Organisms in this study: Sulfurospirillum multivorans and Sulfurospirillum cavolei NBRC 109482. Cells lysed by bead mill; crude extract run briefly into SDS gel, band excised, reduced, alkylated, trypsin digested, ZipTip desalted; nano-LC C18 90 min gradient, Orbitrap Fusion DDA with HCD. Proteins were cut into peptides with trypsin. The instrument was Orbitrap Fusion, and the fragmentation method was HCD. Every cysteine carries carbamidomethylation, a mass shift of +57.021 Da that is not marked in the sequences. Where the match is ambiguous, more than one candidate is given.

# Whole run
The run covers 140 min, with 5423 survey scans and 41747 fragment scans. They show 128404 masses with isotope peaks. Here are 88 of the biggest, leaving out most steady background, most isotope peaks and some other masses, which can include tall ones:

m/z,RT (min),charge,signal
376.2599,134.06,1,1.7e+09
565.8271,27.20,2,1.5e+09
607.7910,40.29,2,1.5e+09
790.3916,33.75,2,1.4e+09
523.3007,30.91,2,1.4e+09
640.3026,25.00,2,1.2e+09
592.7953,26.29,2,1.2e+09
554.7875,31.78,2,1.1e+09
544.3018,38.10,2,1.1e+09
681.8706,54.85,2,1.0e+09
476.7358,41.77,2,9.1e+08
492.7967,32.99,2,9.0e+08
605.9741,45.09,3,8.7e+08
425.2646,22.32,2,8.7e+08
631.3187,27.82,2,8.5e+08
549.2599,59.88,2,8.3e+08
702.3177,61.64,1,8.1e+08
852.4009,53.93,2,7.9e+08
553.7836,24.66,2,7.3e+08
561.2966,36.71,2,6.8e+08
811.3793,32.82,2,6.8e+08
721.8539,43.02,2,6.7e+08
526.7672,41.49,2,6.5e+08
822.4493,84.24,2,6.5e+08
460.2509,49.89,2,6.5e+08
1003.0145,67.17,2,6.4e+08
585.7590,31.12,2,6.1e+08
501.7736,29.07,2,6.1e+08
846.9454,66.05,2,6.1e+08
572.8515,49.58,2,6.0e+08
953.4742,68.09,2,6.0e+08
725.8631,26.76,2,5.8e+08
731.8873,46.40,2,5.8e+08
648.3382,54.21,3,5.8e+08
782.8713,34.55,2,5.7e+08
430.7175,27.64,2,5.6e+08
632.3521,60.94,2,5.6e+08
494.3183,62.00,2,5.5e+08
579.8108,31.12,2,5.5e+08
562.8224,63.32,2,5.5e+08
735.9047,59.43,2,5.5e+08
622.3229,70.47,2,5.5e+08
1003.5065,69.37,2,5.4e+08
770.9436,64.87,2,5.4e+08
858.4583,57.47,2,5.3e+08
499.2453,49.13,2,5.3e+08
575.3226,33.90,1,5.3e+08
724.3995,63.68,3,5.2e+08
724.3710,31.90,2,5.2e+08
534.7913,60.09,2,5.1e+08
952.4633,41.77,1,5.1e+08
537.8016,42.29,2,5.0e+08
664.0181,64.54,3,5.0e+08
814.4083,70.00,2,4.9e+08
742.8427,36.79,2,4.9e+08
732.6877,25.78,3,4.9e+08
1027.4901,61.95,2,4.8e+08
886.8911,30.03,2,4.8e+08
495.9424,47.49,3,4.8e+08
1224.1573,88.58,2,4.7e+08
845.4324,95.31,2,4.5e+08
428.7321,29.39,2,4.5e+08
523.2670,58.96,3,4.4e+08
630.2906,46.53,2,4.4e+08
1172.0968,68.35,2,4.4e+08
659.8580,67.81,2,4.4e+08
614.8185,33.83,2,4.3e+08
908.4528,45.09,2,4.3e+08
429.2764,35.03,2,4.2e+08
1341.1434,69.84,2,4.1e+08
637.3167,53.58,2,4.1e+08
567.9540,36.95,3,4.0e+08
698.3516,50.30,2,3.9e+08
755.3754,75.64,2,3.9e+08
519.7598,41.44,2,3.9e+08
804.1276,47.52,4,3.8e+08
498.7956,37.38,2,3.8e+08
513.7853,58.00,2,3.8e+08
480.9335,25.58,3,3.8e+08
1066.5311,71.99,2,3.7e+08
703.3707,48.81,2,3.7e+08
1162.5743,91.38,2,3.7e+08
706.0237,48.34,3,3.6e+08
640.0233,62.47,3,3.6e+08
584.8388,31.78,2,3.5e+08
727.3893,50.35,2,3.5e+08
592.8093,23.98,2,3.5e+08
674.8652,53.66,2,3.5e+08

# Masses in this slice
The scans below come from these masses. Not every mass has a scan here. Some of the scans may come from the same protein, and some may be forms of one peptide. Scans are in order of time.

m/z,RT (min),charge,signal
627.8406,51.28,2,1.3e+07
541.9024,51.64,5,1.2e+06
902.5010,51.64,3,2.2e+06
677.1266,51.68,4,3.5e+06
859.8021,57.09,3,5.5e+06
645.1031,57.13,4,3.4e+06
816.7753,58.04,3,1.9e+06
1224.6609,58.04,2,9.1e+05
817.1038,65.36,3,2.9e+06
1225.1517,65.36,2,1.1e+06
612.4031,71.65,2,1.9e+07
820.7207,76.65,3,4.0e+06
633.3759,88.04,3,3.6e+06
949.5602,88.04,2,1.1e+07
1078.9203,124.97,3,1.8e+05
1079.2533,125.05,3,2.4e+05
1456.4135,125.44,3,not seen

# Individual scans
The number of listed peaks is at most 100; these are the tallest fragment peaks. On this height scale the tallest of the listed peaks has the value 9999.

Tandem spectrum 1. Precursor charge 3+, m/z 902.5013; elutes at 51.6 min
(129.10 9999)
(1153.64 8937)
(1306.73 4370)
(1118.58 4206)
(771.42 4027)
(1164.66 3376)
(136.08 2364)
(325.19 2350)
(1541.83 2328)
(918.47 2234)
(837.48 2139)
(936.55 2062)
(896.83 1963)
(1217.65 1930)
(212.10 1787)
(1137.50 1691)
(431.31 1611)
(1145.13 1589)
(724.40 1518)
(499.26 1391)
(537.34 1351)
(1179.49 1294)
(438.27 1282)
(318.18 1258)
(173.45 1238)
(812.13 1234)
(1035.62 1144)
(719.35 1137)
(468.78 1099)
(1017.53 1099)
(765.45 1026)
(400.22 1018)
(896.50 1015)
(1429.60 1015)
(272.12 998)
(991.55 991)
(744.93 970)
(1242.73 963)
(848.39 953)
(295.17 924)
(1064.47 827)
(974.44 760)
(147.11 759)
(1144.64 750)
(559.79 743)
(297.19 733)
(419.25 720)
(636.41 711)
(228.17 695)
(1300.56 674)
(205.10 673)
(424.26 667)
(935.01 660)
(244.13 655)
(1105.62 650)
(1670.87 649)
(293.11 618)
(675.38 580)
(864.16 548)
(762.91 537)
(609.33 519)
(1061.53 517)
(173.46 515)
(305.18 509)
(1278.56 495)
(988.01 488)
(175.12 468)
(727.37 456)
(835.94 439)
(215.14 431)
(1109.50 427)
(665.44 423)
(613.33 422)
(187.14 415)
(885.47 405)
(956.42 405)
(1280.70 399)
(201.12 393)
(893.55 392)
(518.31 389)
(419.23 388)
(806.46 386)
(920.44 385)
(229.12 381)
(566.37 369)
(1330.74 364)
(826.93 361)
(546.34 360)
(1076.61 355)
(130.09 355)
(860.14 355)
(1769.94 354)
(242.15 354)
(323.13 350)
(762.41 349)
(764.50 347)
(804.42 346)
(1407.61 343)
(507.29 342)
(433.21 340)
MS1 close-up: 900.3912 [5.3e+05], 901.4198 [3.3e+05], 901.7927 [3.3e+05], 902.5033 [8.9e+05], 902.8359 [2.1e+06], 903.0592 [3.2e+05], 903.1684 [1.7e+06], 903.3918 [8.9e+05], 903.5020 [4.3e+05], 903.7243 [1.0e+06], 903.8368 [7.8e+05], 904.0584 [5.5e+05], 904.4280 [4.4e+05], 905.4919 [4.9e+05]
Peptide: N(deam)GVKPGGIIVVEPNLVTVNEEDRKK [0.95]
Peak identities: 129.10 -> y1-H2O, 130.09 -> y1-NH3, 147.11 -> y1, 201.12 -> VT internal, 212.10 -> PN internal, 228.17 -> VK internal, 229.12 -> VE internal, 244.13 -> a3, 272.12 -> b3, 325.19 -> PNL internal, 400.22 -> b4, 419.25 -> b9^2, 424.26 -> PNLV internal, 431.31 -> y3, 438.27 -> PGGII internal, 468.78 -> b10^2, 518.31 -> b11^2, 537.34 -> PGGIIV internal, 546.34 -> y4, 559.79 -> y9^2, 609.33 -> y10^2, 675.38 -> y5, 724.40 -> b8, 744.93 -> b15^2, 762.41 -> y13-H2O^2, 762.91 -> y13-NH3^2, 771.42 -> y13^2, 804.42 -> y6, 812.13 -> y22^3, 826.93 -> y14-H2O^2, 835.94 -> y14^2, 837.48 -> b9, 864.16 -> y24^3, 885.47 -> y15^2, 896.50 -> precursor-H2O^3, 896.83 -> precursor-NH3^3, 918.47 -> y7, 935.01 -> y16^2, 936.55 -> b10, 991.55 -> y17^2, 1017.53 -> y8, 1035.62 -> b11, 1076.61 -> y19^2, 1118.58 -> y9, 1144.64 -> y21-H2O^2, 1145.13 -> y21-NH3^2, 1153.64 -> y21^2, 1164.66 -> b12, 1217.65 -> y10, 1330.74 -> y11, 1541.83 -> y13, 1670.87 -> y14, 1769.94 -> y15

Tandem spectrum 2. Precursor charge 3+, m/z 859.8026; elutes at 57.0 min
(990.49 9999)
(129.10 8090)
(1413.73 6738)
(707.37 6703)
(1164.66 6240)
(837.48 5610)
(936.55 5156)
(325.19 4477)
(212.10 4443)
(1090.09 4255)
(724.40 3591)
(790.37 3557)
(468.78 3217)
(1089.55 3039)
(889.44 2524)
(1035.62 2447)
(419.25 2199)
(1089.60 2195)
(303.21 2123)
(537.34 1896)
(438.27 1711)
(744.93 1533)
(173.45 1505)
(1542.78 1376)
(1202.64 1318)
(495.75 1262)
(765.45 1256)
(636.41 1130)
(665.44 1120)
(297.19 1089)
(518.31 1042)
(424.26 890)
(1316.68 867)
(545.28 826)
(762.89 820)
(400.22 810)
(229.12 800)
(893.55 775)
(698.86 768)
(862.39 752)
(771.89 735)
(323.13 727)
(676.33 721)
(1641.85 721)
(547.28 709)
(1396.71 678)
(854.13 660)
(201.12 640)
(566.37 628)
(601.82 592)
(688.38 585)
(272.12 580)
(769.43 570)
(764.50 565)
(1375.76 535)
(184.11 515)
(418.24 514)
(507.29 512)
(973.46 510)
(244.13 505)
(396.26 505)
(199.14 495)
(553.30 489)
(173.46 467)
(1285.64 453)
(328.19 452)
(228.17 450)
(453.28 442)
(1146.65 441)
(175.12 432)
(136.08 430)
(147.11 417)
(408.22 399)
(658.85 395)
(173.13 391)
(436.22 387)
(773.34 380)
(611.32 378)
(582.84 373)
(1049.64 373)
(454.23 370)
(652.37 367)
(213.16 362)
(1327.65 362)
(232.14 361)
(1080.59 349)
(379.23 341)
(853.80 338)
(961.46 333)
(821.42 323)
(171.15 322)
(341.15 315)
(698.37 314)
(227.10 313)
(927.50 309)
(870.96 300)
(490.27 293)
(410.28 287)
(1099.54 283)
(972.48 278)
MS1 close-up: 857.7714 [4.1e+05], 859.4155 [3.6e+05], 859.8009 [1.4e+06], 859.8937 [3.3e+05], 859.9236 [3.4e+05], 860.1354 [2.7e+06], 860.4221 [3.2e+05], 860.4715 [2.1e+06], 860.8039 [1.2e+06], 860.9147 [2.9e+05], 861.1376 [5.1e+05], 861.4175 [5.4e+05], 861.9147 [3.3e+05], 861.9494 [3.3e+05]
Relative to scan 1, the neutral mass is about 128.10 Da lighter. Shared peaks include scan 1's b9^2, b10, b10^2, b11, b11^2, b12, b15^2 and y1. Moved by the same mass: scan 1's y3 to 303.21 (y2 here), y4 to 418.24 (y3 here), y5 to 547.28 (y4 here), y6 to 676.33 (y5 here), y7 to 790.37 (y6 here).
Peptide: N(deam)GVKPGGIIVVEPNLVTVNEEDRK [0.98]
Peak identities: 129.10 -> y1-H2O, 147.11 -> y1, 171.15 -> VV-CO internal, 173.13 -> VT-CO internal, 184.11 -> PN-CO internal, 199.14 -> VV internal, 201.12 -> VT internal, 212.10 -> PN internal, 213.16 -> IV internal, 227.10 -> EP internal, 228.17 -> VK internal, 229.12 -> VE internal, 244.13 -> a3, 272.12 -> b3, 303.21 -> y2, 323.13 -> EPN-H2O internal, 325.19 -> PNL internal, 328.19 -> VVE internal, 341.15 -> EPN internal, 400.22 -> b4, 418.24 -> y3, 419.25 -> b9^2, 424.26 -> PNLV internal, 436.22 -> y7-H2O^2, 438.27 -> PGGII internal, 454.23 -> EPNL internal, 468.78 -> b10^2, 495.75 -> y8^2, 518.31 -> b11^2, 537.34 -> PGGIIV internal, 545.28 -> y9^2, 547.28 -> y4, 582.84 -> b12^2, 601.82 -> y10^2, 611.32 -> b7, 658.85 -> y11^2, 676.33 -> y5, 688.38 -> b14^2, 698.37 -> y12-H2O^2, 698.86 -> y12-NH3^2, 707.37 -> y12^2, 724.40 -> b8, 744.93 -> b15^2, 762.89 -> y13-H2O^2, 769.43 -> y21^3, 771.89 -> y13^2, 773.34 -> y6-NH3, 790.37 -> y6, 821.42 -> y14^2, 837.48 -> b9, 853.80 -> precursor-H2O^3, 854.13 -> precursor-NH3^3, 870.96 -> y15^2, 889.44 -> y7, 927.50 -> y16^2, 936.55 -> b10, 972.48 -> y8-H2O, 973.46 -> y8-NH3, 990.49 -> y8, 1035.62 -> b11, 1080.59 -> b21^2, 1089.55 -> y9, 1089.60 -> y20^2, 1090.09 -> y20^2 isotope, 1146.65 -> b12-H2O, 1164.66 -> b12, 1202.64 -> y10, 1316.68 -> y11, 1375.76 -> b14, 1396.71 -> y12-NH3, 1413.73 -> y12, 1542.78 -> y13, 1641.85 -> y14

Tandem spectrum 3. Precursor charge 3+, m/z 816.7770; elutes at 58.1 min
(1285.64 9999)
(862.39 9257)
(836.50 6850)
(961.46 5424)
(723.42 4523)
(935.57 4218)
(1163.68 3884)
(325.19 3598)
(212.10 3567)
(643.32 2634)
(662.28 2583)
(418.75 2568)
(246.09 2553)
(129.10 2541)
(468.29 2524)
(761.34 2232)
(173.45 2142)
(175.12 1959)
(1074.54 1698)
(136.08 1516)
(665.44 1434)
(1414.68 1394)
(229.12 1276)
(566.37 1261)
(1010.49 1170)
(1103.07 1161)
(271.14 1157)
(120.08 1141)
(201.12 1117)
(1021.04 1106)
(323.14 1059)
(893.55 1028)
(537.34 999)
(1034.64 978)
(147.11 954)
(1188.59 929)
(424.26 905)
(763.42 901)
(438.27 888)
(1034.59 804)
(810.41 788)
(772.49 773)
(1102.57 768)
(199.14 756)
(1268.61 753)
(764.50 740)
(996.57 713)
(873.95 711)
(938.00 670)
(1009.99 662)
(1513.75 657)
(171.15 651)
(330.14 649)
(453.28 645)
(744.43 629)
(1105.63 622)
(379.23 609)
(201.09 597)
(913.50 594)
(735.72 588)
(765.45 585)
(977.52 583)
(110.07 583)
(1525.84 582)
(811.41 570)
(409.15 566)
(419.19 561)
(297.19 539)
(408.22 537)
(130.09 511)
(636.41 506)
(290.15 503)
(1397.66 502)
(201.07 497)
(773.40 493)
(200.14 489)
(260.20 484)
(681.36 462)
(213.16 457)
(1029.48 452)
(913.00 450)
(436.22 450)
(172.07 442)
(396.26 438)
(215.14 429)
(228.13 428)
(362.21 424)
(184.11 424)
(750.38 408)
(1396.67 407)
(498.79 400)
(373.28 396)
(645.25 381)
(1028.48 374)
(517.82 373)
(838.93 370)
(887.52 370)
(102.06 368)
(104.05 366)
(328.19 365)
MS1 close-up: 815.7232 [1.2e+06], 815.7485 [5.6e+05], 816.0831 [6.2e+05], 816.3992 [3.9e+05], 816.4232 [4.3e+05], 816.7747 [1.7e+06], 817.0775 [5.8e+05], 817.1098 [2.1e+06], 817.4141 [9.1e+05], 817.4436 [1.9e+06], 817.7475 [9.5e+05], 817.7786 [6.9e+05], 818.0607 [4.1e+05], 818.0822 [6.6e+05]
Peptide: NGVKPGGIIVVEPNLVTVNEEDR [0.99]
Peak identities: 102.06 -> immonium E, 171.15 -> VV-CO internal, 172.07 -> b2, 175.12 -> y1, 184.11 -> PN-CO internal, 199.14 -> VV internal, 200.14 -> NL-CO internal, 201.12 -> VT internal, 212.10 -> PN internal, 213.16 -> IV internal, 228.13 -> NL internal, 229.12 -> VE internal, 271.14 -> b3, 290.15 -> y2, 325.19 -> PNL internal, 328.19 -> VVE internal, 362.21 -> b8^2, 418.75 -> b9^2, 419.19 -> y3, 424.26 -> PNLV internal, 438.27 -> PGGII internal, 468.29 -> b10^2, 517.82 -> b11^2, 537.34 -> PGGIIV internal, 643.32 -> y11^2, 645.25 -> y5-NH3, 662.28 -> y5, 723.42 -> b8, 744.43 -> b15^2, 761.34 -> y6, 836.50 -> b9, 862.39 -> y7, 935.57 -> b10, 961.46 -> y8, 1034.64 -> b11, 1074.54 -> y9, 1163.68 -> b12, 1188.59 -> y10, 1268.61 -> y11-NH3, 1285.64 -> y11, 1396.67 -> y12-H2O, 1397.66 -> y12-NH3, 1414.68 -> y12, 1513.75 -> y13

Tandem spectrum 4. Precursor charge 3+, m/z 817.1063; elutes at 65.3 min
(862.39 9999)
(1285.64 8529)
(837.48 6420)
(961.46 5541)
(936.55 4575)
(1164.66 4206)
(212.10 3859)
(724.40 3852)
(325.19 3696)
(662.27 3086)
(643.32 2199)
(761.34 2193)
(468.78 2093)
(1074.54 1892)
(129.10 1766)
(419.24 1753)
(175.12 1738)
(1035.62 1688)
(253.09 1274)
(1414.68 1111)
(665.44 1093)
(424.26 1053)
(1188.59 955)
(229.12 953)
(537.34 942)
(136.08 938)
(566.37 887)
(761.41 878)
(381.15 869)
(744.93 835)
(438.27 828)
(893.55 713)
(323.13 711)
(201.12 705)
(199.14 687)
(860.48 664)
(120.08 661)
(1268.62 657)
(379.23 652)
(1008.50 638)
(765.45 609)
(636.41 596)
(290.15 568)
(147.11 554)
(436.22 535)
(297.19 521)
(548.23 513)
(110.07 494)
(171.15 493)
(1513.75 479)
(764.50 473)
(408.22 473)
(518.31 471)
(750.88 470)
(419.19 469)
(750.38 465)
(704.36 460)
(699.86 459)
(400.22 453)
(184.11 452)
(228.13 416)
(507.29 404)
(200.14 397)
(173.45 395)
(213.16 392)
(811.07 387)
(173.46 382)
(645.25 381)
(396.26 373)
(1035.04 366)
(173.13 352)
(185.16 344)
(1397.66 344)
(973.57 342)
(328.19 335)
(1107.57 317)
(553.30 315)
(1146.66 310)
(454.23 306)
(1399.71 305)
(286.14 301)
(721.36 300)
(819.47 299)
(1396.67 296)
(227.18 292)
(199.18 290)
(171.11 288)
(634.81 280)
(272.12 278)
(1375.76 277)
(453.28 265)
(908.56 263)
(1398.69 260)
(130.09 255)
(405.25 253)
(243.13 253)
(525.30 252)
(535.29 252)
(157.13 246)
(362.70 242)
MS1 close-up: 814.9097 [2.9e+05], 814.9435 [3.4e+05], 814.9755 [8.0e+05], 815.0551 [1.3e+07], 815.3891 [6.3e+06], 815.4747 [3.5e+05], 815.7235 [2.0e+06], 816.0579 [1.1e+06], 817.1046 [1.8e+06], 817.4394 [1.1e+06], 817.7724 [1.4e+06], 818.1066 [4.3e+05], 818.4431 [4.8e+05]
Relative to scan 3, this peptide measures about 0.99 Da heavier. Shared peaks include scan 3's y7, y8, y9, y10, y11, y11^2, y12 and y13. Shifted by that mass, divided by the ion's charge: that scan's b3 to 272.12, b8 to 724.40, b8^2 to 362.70, b9 to 837.48, b9^2 to 419.24.
Peptide: N(deam)GVKPGGIIVVEPNLVTVNEEDR [0.95]
Peak identities: 171.11 -> GI internal, 171.15 -> VV-CO internal, 173.13 -> VT-CO internal, 175.12 -> y1, 184.11 -> PN-CO internal, 185.16 -> IV-CO internal, 199.14 -> VV internal, 199.18 -> II-CO internal, 200.14 -> NL-CO internal, 201.12 -> VT internal, 212.10 -> PN internal, 213.16 -> IV internal, 227.18 -> II internal, 228.13 -> NL internal, 229.12 -> VE internal, 272.12 -> b3, 290.15 -> y2, 325.19 -> PNL internal, 328.19 -> VVE internal, 362.70 -> b8^2, 400.22 -> b4, 419.19 -> y3, 419.24 -> b9^2, 424.26 -> PNLV internal, 438.27 -> PGGII internal, 454.23 -> EPNL internal, 468.78 -> b10^2, 518.31 -> b11^2, 525.30 -> PNLVT internal, 537.34 -> PGGIIV internal, 548.23 -> y4, 634.81 -> y11-NH3^2, 643.32 -> y11^2, 645.25 -> y5-NH3, 662.27 -> y5, 724.40 -> b8, 744.93 -> b15^2, 761.34 -> y6, 819.47 -> b9-H2O, 837.48 -> b9, 862.39 -> y7, 908.56 -> a10, 936.55 -> b10, 961.46 -> y8, 1035.62 -> b11, 1074.54 -> y9, 1146.66 -> b12-H2O, 1164.66 -> b12, 1188.59 -> y10, 1268.62 -> y11-NH3, 1285.64 -> y11, 1375.76 -> b14, 1396.67 -> y12-H2O, 1397.66 -> y12-NH3, 1414.68 -> y12, 1513.75 -> y13

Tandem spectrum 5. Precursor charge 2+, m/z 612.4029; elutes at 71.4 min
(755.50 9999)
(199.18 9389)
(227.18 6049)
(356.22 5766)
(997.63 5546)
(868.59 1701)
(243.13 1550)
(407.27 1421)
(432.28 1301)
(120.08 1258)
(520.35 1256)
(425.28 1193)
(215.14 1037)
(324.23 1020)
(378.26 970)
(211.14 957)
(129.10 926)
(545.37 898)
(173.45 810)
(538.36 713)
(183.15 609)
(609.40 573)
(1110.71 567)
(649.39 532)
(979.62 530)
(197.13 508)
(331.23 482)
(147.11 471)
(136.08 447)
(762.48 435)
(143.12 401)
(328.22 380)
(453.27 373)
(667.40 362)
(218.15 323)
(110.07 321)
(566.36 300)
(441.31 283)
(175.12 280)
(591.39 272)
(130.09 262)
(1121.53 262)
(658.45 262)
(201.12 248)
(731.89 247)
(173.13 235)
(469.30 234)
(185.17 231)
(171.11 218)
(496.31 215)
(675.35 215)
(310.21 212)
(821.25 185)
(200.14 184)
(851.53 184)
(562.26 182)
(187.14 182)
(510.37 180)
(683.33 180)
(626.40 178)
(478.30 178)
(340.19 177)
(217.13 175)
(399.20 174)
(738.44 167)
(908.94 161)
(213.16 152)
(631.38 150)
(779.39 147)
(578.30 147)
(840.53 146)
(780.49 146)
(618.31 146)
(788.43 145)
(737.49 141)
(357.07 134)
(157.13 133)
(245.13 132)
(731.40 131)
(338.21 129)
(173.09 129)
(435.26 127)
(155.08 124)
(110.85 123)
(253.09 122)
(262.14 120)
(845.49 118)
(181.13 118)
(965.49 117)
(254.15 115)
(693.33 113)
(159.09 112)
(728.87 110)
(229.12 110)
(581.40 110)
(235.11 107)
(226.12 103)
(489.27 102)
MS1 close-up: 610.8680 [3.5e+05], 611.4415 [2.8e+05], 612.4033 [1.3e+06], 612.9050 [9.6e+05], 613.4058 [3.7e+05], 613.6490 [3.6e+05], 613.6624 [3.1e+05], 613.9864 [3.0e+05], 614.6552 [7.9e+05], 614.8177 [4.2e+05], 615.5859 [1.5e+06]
Peptide: IIEIPIITIAK [0.70]; IIEIPLITIAK [0.25]
Peak identities for the first candidate: 129.10 -> y1-H2O, 130.09 -> y1-NH3, 147.11 -> y1, 183.15 -> IP-CO internal, 187.14 -> IT-CO internal, 197.13 -> IT-H2O internal, 199.18 -> a2, 200.14 -> y2-H2O, 201.12 -> y2-NH3, 211.14 -> IP internal, 215.14 -> IT internal, 218.15 -> y2, 227.18 -> b2, 243.13 -> IE internal, 324.23 -> IPI internal, 328.22 -> a3, 331.23 -> y3, 338.21 -> b3-H2O, 340.19 -> EIP internal, 356.22 -> b3, 378.26 -> y7^2, 425.28 -> PIIT internal, 432.28 -> y4, 441.31 -> a4, 453.27 -> IEIP internal, 469.30 -> b4, 538.36 -> a5, 545.37 -> y5, 566.36 -> b5, 609.40 -> PIITIA internal, 658.45 -> y6, 737.49 -> y7-H2O, 755.50 -> y7, 868.59 -> y8, 979.62 -> y9-H2O, 997.63 -> y9, 1110.71 -> y10

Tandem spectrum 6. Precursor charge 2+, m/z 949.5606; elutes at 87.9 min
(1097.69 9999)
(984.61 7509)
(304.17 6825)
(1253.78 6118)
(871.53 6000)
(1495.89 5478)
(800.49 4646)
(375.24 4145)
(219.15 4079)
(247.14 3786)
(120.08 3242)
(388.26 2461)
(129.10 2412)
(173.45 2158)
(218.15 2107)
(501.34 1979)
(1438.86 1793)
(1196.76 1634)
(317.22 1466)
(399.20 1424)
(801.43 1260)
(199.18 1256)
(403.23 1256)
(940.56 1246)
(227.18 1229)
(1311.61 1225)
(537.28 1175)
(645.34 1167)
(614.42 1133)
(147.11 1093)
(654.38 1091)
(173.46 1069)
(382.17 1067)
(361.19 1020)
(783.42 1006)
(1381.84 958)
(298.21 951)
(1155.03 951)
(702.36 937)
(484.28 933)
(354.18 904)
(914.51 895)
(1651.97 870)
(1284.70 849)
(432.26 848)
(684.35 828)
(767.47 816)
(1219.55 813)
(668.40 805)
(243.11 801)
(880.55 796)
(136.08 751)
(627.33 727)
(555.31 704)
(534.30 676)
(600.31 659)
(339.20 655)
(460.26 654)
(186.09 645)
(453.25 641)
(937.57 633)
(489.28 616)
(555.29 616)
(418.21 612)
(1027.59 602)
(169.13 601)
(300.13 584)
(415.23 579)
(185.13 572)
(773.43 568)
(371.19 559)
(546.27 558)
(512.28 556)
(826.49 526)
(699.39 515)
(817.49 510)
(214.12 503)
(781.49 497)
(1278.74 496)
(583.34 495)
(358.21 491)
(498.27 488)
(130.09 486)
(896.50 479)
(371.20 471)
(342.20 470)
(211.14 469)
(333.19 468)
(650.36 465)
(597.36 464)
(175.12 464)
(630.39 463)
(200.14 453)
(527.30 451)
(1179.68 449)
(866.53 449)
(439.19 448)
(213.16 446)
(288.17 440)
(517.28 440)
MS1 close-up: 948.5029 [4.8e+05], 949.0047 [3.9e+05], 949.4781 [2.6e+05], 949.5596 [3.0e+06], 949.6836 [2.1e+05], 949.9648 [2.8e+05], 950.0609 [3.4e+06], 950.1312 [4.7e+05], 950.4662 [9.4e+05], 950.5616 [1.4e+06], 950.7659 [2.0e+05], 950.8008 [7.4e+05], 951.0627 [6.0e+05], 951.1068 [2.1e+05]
Peptide: FVGVGGQGVILAGEILAVAK [0.99]
Peak identities: 120.08 -> immonium F, 129.10 -> y1-H2O, 130.09 -> y1-NH3, 147.11 -> y1, 185.13 -> LA internal, 186.09 -> GQ internal, 199.18 -> IL-CO internal, 200.14 -> y2-H2O, 213.16 -> VI internal, 214.12 -> GVG internal, 218.15 -> y2, 219.15 -> a2, 227.18 -> IL internal, 243.11 -> GGQ internal, 247.14 -> b2, 298.21 -> ILA internal, 300.13 -> GGQG internal, 304.17 -> b3, 317.22 -> y3, 371.19 -> LAGE internal, 375.24 -> a4, 388.26 -> y4, 403.23 -> b4, 432.26 -> a5, 460.26 -> b5, 489.28 -> a6, 501.34 -> y5, 517.28 -> b6, 614.42 -> y6, 627.33 -> b7-H2O, 645.34 -> b7, 684.35 -> b8-H2O, 702.36 -> b8, 773.43 -> a9, 783.42 -> b9-H2O, 800.49 -> y8, 801.43 -> b9, 817.49 -> y18-H2O^2, 826.49 -> y18^2, 871.53 -> y9, 896.50 -> b10-H2O, 914.51 -> b10, 940.56 -> precursor-H2O^2, 984.61 -> y10, 1027.59 -> b11, 1097.69 -> y11, 1196.76 -> y12, 1253.78 -> y13, 1284.70 -> b14, 1381.84 -> y14, 1438.86 -> y15, 1495.89 -> y16, 1651.97 -> y18

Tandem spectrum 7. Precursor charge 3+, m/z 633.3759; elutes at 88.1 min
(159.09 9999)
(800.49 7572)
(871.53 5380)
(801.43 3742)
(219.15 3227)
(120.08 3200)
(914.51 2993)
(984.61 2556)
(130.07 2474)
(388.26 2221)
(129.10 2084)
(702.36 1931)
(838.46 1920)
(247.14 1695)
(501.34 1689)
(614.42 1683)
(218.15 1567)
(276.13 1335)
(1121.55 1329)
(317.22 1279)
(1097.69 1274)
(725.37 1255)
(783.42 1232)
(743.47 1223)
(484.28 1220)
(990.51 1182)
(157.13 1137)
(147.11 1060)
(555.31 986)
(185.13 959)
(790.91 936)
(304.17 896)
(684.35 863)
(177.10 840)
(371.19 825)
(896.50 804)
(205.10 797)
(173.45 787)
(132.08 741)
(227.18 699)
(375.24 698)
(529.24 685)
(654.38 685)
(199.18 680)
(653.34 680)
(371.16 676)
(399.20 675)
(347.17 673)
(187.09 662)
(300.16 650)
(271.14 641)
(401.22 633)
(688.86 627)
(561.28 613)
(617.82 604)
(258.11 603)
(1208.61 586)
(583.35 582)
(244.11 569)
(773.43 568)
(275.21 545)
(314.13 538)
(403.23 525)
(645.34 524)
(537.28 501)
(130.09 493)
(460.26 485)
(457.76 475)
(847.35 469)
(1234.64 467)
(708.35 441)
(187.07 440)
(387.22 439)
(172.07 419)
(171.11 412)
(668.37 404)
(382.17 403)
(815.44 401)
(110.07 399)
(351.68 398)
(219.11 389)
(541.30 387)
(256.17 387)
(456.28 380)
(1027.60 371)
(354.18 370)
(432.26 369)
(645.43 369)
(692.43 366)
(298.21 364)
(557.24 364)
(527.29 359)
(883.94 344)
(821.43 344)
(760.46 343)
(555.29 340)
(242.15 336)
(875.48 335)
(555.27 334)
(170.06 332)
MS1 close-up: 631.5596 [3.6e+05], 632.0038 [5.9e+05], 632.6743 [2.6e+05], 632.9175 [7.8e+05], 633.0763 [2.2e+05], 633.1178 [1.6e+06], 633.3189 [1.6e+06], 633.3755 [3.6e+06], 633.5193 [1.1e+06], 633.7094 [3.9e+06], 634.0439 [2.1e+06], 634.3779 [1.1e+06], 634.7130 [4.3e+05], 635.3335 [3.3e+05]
Same neutral mass as scan 6, in a different charge state and at about the same time. The peaks in common include that scan's y3, y4, y5, y6, y8, y9, y10 and y11.
Peptide: FVGVGGQGVILAGEILAVAK [0.99]
Peak identities: 120.08 -> immonium F, 129.10 -> y1-H2O, 130.09 -> y1-NH3, 147.11 -> y1, 157.13 -> LA-CO internal, 171.11 -> AV internal, 185.13 -> LA internal, 187.07 -> GE internal, 199.18 -> IL-CO internal, 218.15 -> y2, 219.15 -> a2, 227.18 -> IL internal, 242.15 -> LAG internal, 247.14 -> b2, 256.17 -> VGV internal, 258.11 -> AGE internal, 298.21 -> ILA internal, 300.16 -> GEI internal, 304.17 -> b3, 317.22 -> y3, 371.19 -> LAGE internal, 375.24 -> a4, 388.26 -> y4, 403.23 -> b4, 432.26 -> a5, 460.26 -> b5, 501.34 -> y5, 614.42 -> y6, 645.34 -> b7, 684.35 -> b8-H2O, 702.36 -> b8, 743.47 -> y7, 773.43 -> a9, 783.42 -> b9-H2O, 800.49 -> y8, 801.43 -> b9, 871.53 -> y9, 896.50 -> b10-H2O, 914.51 -> b10, 984.61 -> y10, 1027.60 -> b11, 1097.69 -> y11
Apparently also in the isolation window: NGVFHVALPTDGWWGFAALMDDDEKIKK, charge 5, m/z 632.92; its peaks: 172.07 -> b2, 271.14 -> b3, 275.21 -> y2, 555.27 -> b5, 645.43 -> y5, 725.37 -> b7, 760.46 -> y6, 838.46 -> b8, 875.48 -> y7, 990.51 -> y8, 1121.55 -> y9, 1208.61 -> b12, 1234.64 -> y10

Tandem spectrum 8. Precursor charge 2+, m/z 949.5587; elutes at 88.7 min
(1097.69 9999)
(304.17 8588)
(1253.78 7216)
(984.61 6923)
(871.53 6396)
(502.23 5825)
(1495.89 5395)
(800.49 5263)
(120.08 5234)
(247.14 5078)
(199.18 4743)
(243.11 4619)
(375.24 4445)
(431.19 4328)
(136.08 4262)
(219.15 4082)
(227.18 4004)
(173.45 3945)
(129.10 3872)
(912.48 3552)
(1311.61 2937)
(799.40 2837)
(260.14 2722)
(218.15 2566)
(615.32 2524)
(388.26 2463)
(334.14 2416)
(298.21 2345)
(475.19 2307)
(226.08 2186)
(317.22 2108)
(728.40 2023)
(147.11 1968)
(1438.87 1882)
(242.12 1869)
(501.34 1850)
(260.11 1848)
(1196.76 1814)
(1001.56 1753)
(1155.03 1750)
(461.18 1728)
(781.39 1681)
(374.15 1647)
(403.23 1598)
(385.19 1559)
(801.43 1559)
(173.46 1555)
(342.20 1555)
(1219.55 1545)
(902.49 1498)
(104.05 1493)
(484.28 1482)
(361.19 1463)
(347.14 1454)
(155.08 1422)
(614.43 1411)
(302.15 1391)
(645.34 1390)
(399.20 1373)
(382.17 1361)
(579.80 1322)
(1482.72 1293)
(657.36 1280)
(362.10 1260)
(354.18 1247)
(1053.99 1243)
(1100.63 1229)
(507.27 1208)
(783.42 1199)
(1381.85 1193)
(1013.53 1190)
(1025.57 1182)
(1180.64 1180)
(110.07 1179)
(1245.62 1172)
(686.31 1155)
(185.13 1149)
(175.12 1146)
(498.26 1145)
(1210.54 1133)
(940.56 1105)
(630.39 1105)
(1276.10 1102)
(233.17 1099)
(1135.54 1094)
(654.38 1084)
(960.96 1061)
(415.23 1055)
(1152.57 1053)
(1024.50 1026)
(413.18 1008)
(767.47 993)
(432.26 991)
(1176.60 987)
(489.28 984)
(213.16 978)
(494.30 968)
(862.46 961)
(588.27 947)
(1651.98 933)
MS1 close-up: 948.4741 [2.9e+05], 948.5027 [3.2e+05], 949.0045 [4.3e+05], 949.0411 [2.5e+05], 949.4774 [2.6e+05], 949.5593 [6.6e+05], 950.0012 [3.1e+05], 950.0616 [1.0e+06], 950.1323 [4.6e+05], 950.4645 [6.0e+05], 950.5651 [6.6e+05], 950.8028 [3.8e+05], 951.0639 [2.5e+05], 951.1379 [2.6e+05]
Same neutral mass as scan 7, in a different charge state. Shared peaks include that scan's y3, y4, y5, y6, y8, y9, y10 and y11.
Peptide: FVGVGGQGVILAGEILAVAK [0.99]
Peak identities: 120.08 -> immonium F, 129.10 -> y1-H2O, 147.11 -> y1, 218.15 -> y2, 219.15 -> a2, 243.11 -> GGQ internal, 247.14 -> b2, 298.21 -> ILA internal, 304.17 -> b3, 317.22 -> y3, 375.24 -> a4, 388.26 -> y4, 403.23 -> b4, 501.34 -> y5, 614.43 -> y6, 645.34 -> b7, 783.42 -> b9-H2O, 800.49 -> y8, 801.43 -> b9, 871.53 -> y9, 940.56 -> precursor-H2O^2, 984.61 -> y10, 1097.69 -> y11, 1196.76 -> y12, 1253.78 -> y13, 1381.85 -> y14, 1438.87 -> y15, 1495.89 -> y16, 1651.98 -> y18

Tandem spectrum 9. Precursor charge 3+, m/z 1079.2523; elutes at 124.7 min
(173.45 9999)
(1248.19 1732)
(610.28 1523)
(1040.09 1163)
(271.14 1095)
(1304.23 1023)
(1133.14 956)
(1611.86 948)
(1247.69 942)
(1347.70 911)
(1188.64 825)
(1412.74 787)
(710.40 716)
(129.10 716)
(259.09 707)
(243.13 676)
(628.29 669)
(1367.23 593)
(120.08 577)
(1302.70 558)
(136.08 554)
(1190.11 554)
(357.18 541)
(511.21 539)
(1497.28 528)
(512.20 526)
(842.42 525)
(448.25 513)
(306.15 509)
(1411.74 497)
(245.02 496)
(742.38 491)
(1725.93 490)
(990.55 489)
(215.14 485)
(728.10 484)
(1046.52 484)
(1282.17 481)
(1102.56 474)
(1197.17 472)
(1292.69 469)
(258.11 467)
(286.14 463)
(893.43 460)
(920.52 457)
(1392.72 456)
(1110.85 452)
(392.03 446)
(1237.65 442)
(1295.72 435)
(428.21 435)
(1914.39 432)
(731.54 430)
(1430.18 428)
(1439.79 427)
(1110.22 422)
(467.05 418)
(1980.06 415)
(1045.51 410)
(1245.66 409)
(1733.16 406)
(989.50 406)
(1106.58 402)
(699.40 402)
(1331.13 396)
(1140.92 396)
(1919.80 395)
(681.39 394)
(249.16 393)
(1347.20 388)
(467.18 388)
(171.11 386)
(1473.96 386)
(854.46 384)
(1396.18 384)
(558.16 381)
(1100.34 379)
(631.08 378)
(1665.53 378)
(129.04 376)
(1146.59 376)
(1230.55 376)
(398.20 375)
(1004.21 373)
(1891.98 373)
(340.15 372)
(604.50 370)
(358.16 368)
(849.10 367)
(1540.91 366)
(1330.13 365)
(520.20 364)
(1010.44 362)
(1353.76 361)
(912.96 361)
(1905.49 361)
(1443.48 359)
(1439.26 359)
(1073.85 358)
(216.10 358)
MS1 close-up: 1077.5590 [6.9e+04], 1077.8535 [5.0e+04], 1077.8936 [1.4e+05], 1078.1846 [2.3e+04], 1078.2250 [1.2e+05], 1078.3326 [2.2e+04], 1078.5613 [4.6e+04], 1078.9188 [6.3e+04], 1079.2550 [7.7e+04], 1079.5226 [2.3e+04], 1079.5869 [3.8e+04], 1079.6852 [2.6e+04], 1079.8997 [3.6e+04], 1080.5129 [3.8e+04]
Peptide: EEVGNVITQSVVALAITVEMTQVLAHDLVR isolated at M+1 [0.90]
Peak identities: 259.09 -> b2, 271.14 -> VGN internal, 286.14 -> EVG internal, 340.15 -> b3-H2O, 358.16 -> b3, 511.21 -> b5-H2O, 512.20 -> b5-NH3, 610.28 -> b6-H2O, 628.29 -> b6, 710.40 -> y6, 842.42 -> b8, 854.46 -> y15-NH3^2, 990.55 -> y18^2, 1040.09 -> y19^2, 1133.14 -> y21^2, 1188.64 -> y22-NH3^2, 1197.17 -> y22^2, 1237.65 -> b12-H2O, 1247.69 -> y23^2, 1248.19 -> y23^2 isotope, 1295.72 -> y24-NH3^2, 1304.23 -> y24^2, 1353.76 -> y25^2, 1367.23 -> b26^2, 1411.74 -> y12, 1412.74 -> y12 isotope, 1439.79 -> b14, 1611.86 -> y14

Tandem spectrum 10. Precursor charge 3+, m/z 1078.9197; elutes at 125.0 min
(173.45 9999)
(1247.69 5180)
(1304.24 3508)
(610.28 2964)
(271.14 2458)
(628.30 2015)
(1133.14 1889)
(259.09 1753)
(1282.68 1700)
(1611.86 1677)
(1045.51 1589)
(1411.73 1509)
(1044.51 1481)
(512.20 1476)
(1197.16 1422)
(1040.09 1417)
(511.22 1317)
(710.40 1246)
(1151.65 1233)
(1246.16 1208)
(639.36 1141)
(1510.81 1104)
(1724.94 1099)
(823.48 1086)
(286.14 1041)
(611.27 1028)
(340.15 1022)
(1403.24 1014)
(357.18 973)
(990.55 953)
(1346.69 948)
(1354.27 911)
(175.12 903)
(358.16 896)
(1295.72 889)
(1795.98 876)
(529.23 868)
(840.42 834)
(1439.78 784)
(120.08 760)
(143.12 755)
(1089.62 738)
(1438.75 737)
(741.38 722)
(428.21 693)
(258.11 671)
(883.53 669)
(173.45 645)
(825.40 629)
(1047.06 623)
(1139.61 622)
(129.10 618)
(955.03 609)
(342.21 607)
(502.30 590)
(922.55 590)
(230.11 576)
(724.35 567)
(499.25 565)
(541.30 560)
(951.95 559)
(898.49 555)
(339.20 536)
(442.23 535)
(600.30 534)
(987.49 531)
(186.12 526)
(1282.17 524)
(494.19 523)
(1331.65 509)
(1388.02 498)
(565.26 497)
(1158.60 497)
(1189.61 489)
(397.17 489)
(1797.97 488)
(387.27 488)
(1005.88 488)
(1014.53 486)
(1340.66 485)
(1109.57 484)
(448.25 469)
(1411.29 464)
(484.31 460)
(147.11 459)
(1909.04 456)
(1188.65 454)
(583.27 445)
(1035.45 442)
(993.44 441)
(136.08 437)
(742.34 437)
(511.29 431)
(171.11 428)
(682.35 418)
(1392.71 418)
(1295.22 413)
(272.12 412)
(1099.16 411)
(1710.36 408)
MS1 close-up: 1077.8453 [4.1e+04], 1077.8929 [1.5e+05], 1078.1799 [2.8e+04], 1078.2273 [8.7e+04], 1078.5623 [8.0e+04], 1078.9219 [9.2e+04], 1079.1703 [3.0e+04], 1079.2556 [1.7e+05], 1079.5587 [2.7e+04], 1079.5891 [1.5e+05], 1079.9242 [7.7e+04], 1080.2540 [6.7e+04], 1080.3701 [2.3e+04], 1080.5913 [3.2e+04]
Peptide: EEVGNVITQSVVALAITVEMTQVLAHDLVR [0.99]
Peak identities: 143.12 -> VA-CO internal, 171.11 -> VA internal, 175.12 -> y1, 230.11 -> TQ internal, 259.09 -> b2, 271.14 -> VGN internal, 286.14 -> EVG internal, 340.15 -> b3-H2O, 358.16 -> b3, 387.27 -> y3, 397.17 -> b4-H2O, 502.30 -> y4, 511.22 -> b5-H2O, 512.20 -> b5-NH3, 529.23 -> b5, 600.30 -> a6, 610.28 -> b6-H2O, 611.27 -> b6-NH3, 628.30 -> b6, 639.36 -> y5, 710.40 -> y6, 724.35 -> b7-NH3, 741.38 -> b7, 823.48 -> y7, 825.40 -> b8-NH3, 898.49 -> y16^2, 922.55 -> y8, 955.03 -> y17^2, 990.55 -> y18^2, 1040.09 -> y19^2, 1089.62 -> y20^2, 1133.14 -> y21^2, 1151.65 -> y10, 1188.65 -> y22-NH3^2, 1197.16 -> y22^2, 1247.69 -> y23^2, 1282.68 -> y11, 1295.22 -> y24-H2O^2, 1295.72 -> y24-NH3^2, 1304.24 -> y24^2, 1411.73 -> y12, 1439.78 -> b14, 1510.81 -> b15, 1611.86 -> y14, 1724.94 -> b17, 1795.98 -> y16, 1909.04 -> y17

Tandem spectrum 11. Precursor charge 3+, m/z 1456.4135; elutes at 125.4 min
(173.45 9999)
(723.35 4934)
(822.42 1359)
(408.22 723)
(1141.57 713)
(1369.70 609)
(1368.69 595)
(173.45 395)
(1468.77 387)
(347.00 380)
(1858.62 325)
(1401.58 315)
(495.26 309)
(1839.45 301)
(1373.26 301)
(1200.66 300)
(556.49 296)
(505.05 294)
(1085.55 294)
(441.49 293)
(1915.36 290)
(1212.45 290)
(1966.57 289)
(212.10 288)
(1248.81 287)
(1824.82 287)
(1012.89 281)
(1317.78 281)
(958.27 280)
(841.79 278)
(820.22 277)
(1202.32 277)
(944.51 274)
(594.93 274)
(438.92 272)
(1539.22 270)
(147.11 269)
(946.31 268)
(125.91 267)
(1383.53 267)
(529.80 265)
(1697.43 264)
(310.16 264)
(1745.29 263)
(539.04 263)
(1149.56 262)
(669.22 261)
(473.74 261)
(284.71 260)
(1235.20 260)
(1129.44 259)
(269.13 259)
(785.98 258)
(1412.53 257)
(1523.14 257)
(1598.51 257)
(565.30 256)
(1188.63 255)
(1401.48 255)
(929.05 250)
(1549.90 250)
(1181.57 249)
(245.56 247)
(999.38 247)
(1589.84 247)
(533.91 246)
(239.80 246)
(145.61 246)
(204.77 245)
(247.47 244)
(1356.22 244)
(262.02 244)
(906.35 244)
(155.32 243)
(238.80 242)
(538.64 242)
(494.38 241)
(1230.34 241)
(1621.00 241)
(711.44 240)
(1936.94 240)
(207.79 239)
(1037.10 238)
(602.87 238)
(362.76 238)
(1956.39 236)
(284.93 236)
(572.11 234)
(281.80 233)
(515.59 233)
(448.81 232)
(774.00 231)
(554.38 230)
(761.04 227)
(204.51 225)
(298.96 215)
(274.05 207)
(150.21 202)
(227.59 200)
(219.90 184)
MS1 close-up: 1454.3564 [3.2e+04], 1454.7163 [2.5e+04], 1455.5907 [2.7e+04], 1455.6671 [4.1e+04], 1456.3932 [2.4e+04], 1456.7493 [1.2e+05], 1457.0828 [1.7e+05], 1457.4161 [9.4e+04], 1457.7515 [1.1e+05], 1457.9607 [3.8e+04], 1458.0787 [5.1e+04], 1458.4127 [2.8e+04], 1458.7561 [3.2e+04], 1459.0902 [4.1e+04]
Peptide: no confident match

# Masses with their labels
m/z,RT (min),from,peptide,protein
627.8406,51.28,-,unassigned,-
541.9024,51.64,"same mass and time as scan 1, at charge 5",N(deam)GVKPGGIIVVEPNLVTVNEEDRKK,"2-oxoglutarate oxidoreductase, gamma subunit (A0AA86ANJ6)"
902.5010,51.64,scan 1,N(deam)GVKPGGIIVVEPNLVTVNEEDRKK,"2-oxoglutarate oxidoreductase, gamma subunit (A0AA86ANJ6)"
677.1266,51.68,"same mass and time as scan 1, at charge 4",N(deam)GVKPGGIIVVEPNLVTVNEEDRKK,"2-oxoglutarate oxidoreductase, gamma subunit (A0AA86ANJ6)"
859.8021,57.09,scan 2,N(deam)GVKPGGIIVVEPNLVTVNEEDRK,"2-oxoglutarate oxidoreductase, gamma subunit (A0AA86ANJ6)"
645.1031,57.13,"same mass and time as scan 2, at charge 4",N(deam)GVKPGGIIVVEPNLVTVNEEDRK,"2-oxoglutarate oxidoreductase, gamma subunit (A0AA86ANJ6)"
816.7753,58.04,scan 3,NGVKPGGIIVVEPNLVTVNEEDR,"2-oxoglutarate oxidoreductase, gamma subunit (A0AA86ANJ6)"
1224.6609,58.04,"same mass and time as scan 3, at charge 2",NGVKPGGIIVVEPNLVTVNEEDR,"2-oxoglutarate oxidoreductase, gamma subunit (A0AA86ANJ6)"
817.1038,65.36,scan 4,N(deam)GVKPGGIIVVEPNLVTVNEEDR,"2-oxoglutarate oxidoreductase, gamma subunit (A0AA86ANJ6)"
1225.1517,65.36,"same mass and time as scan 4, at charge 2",N(deam)GVKPGGIIVVEPNLVTVNEEDR,"2-oxoglutarate oxidoreductase, gamma subunit (A0AA86ANJ6)"
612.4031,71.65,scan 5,IIEIPIITIAK (I or L uncertain),"2-oxoglutarate oxidoreductase, gamma subunit (A0AA86ANJ6)"
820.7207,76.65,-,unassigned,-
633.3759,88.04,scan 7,FVGVGGQGVILAGEILAVAK,"2-oxoglutarate oxidoreductase, gamma subunit (A0AA86ANJ6)"
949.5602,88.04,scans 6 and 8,FVGVGGQGVILAGEILAVAK,"2-oxoglutarate oxidoreductase, gamma subunit (A0AA86ANJ6)"
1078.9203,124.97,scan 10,EEVGNVITQSVVALAITVEMTQVLAHDLVR,"2-oxoglutarate oxidoreductase, gamma subunit (A0AA86ANJ6)"
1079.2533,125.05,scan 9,EEVGNVITQSVVALAITVEMTQVLAHDLVR isolated at M+1,"2-oxoglutarate oxidoreductase, gamma subunit (A0AA86ANJ6)"
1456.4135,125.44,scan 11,unassigned,-

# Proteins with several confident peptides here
- Scans 1, 2, 3, 4, 5, 6, 7, 8, 9 and 10: 6 peptides of 2-oxoglutarate oxidoreductase, gamma subunit (SMUL_1455, A0AA86ANJ6). These scans cover residues 7-26, 85-109 and 112-152 of its 185 residues.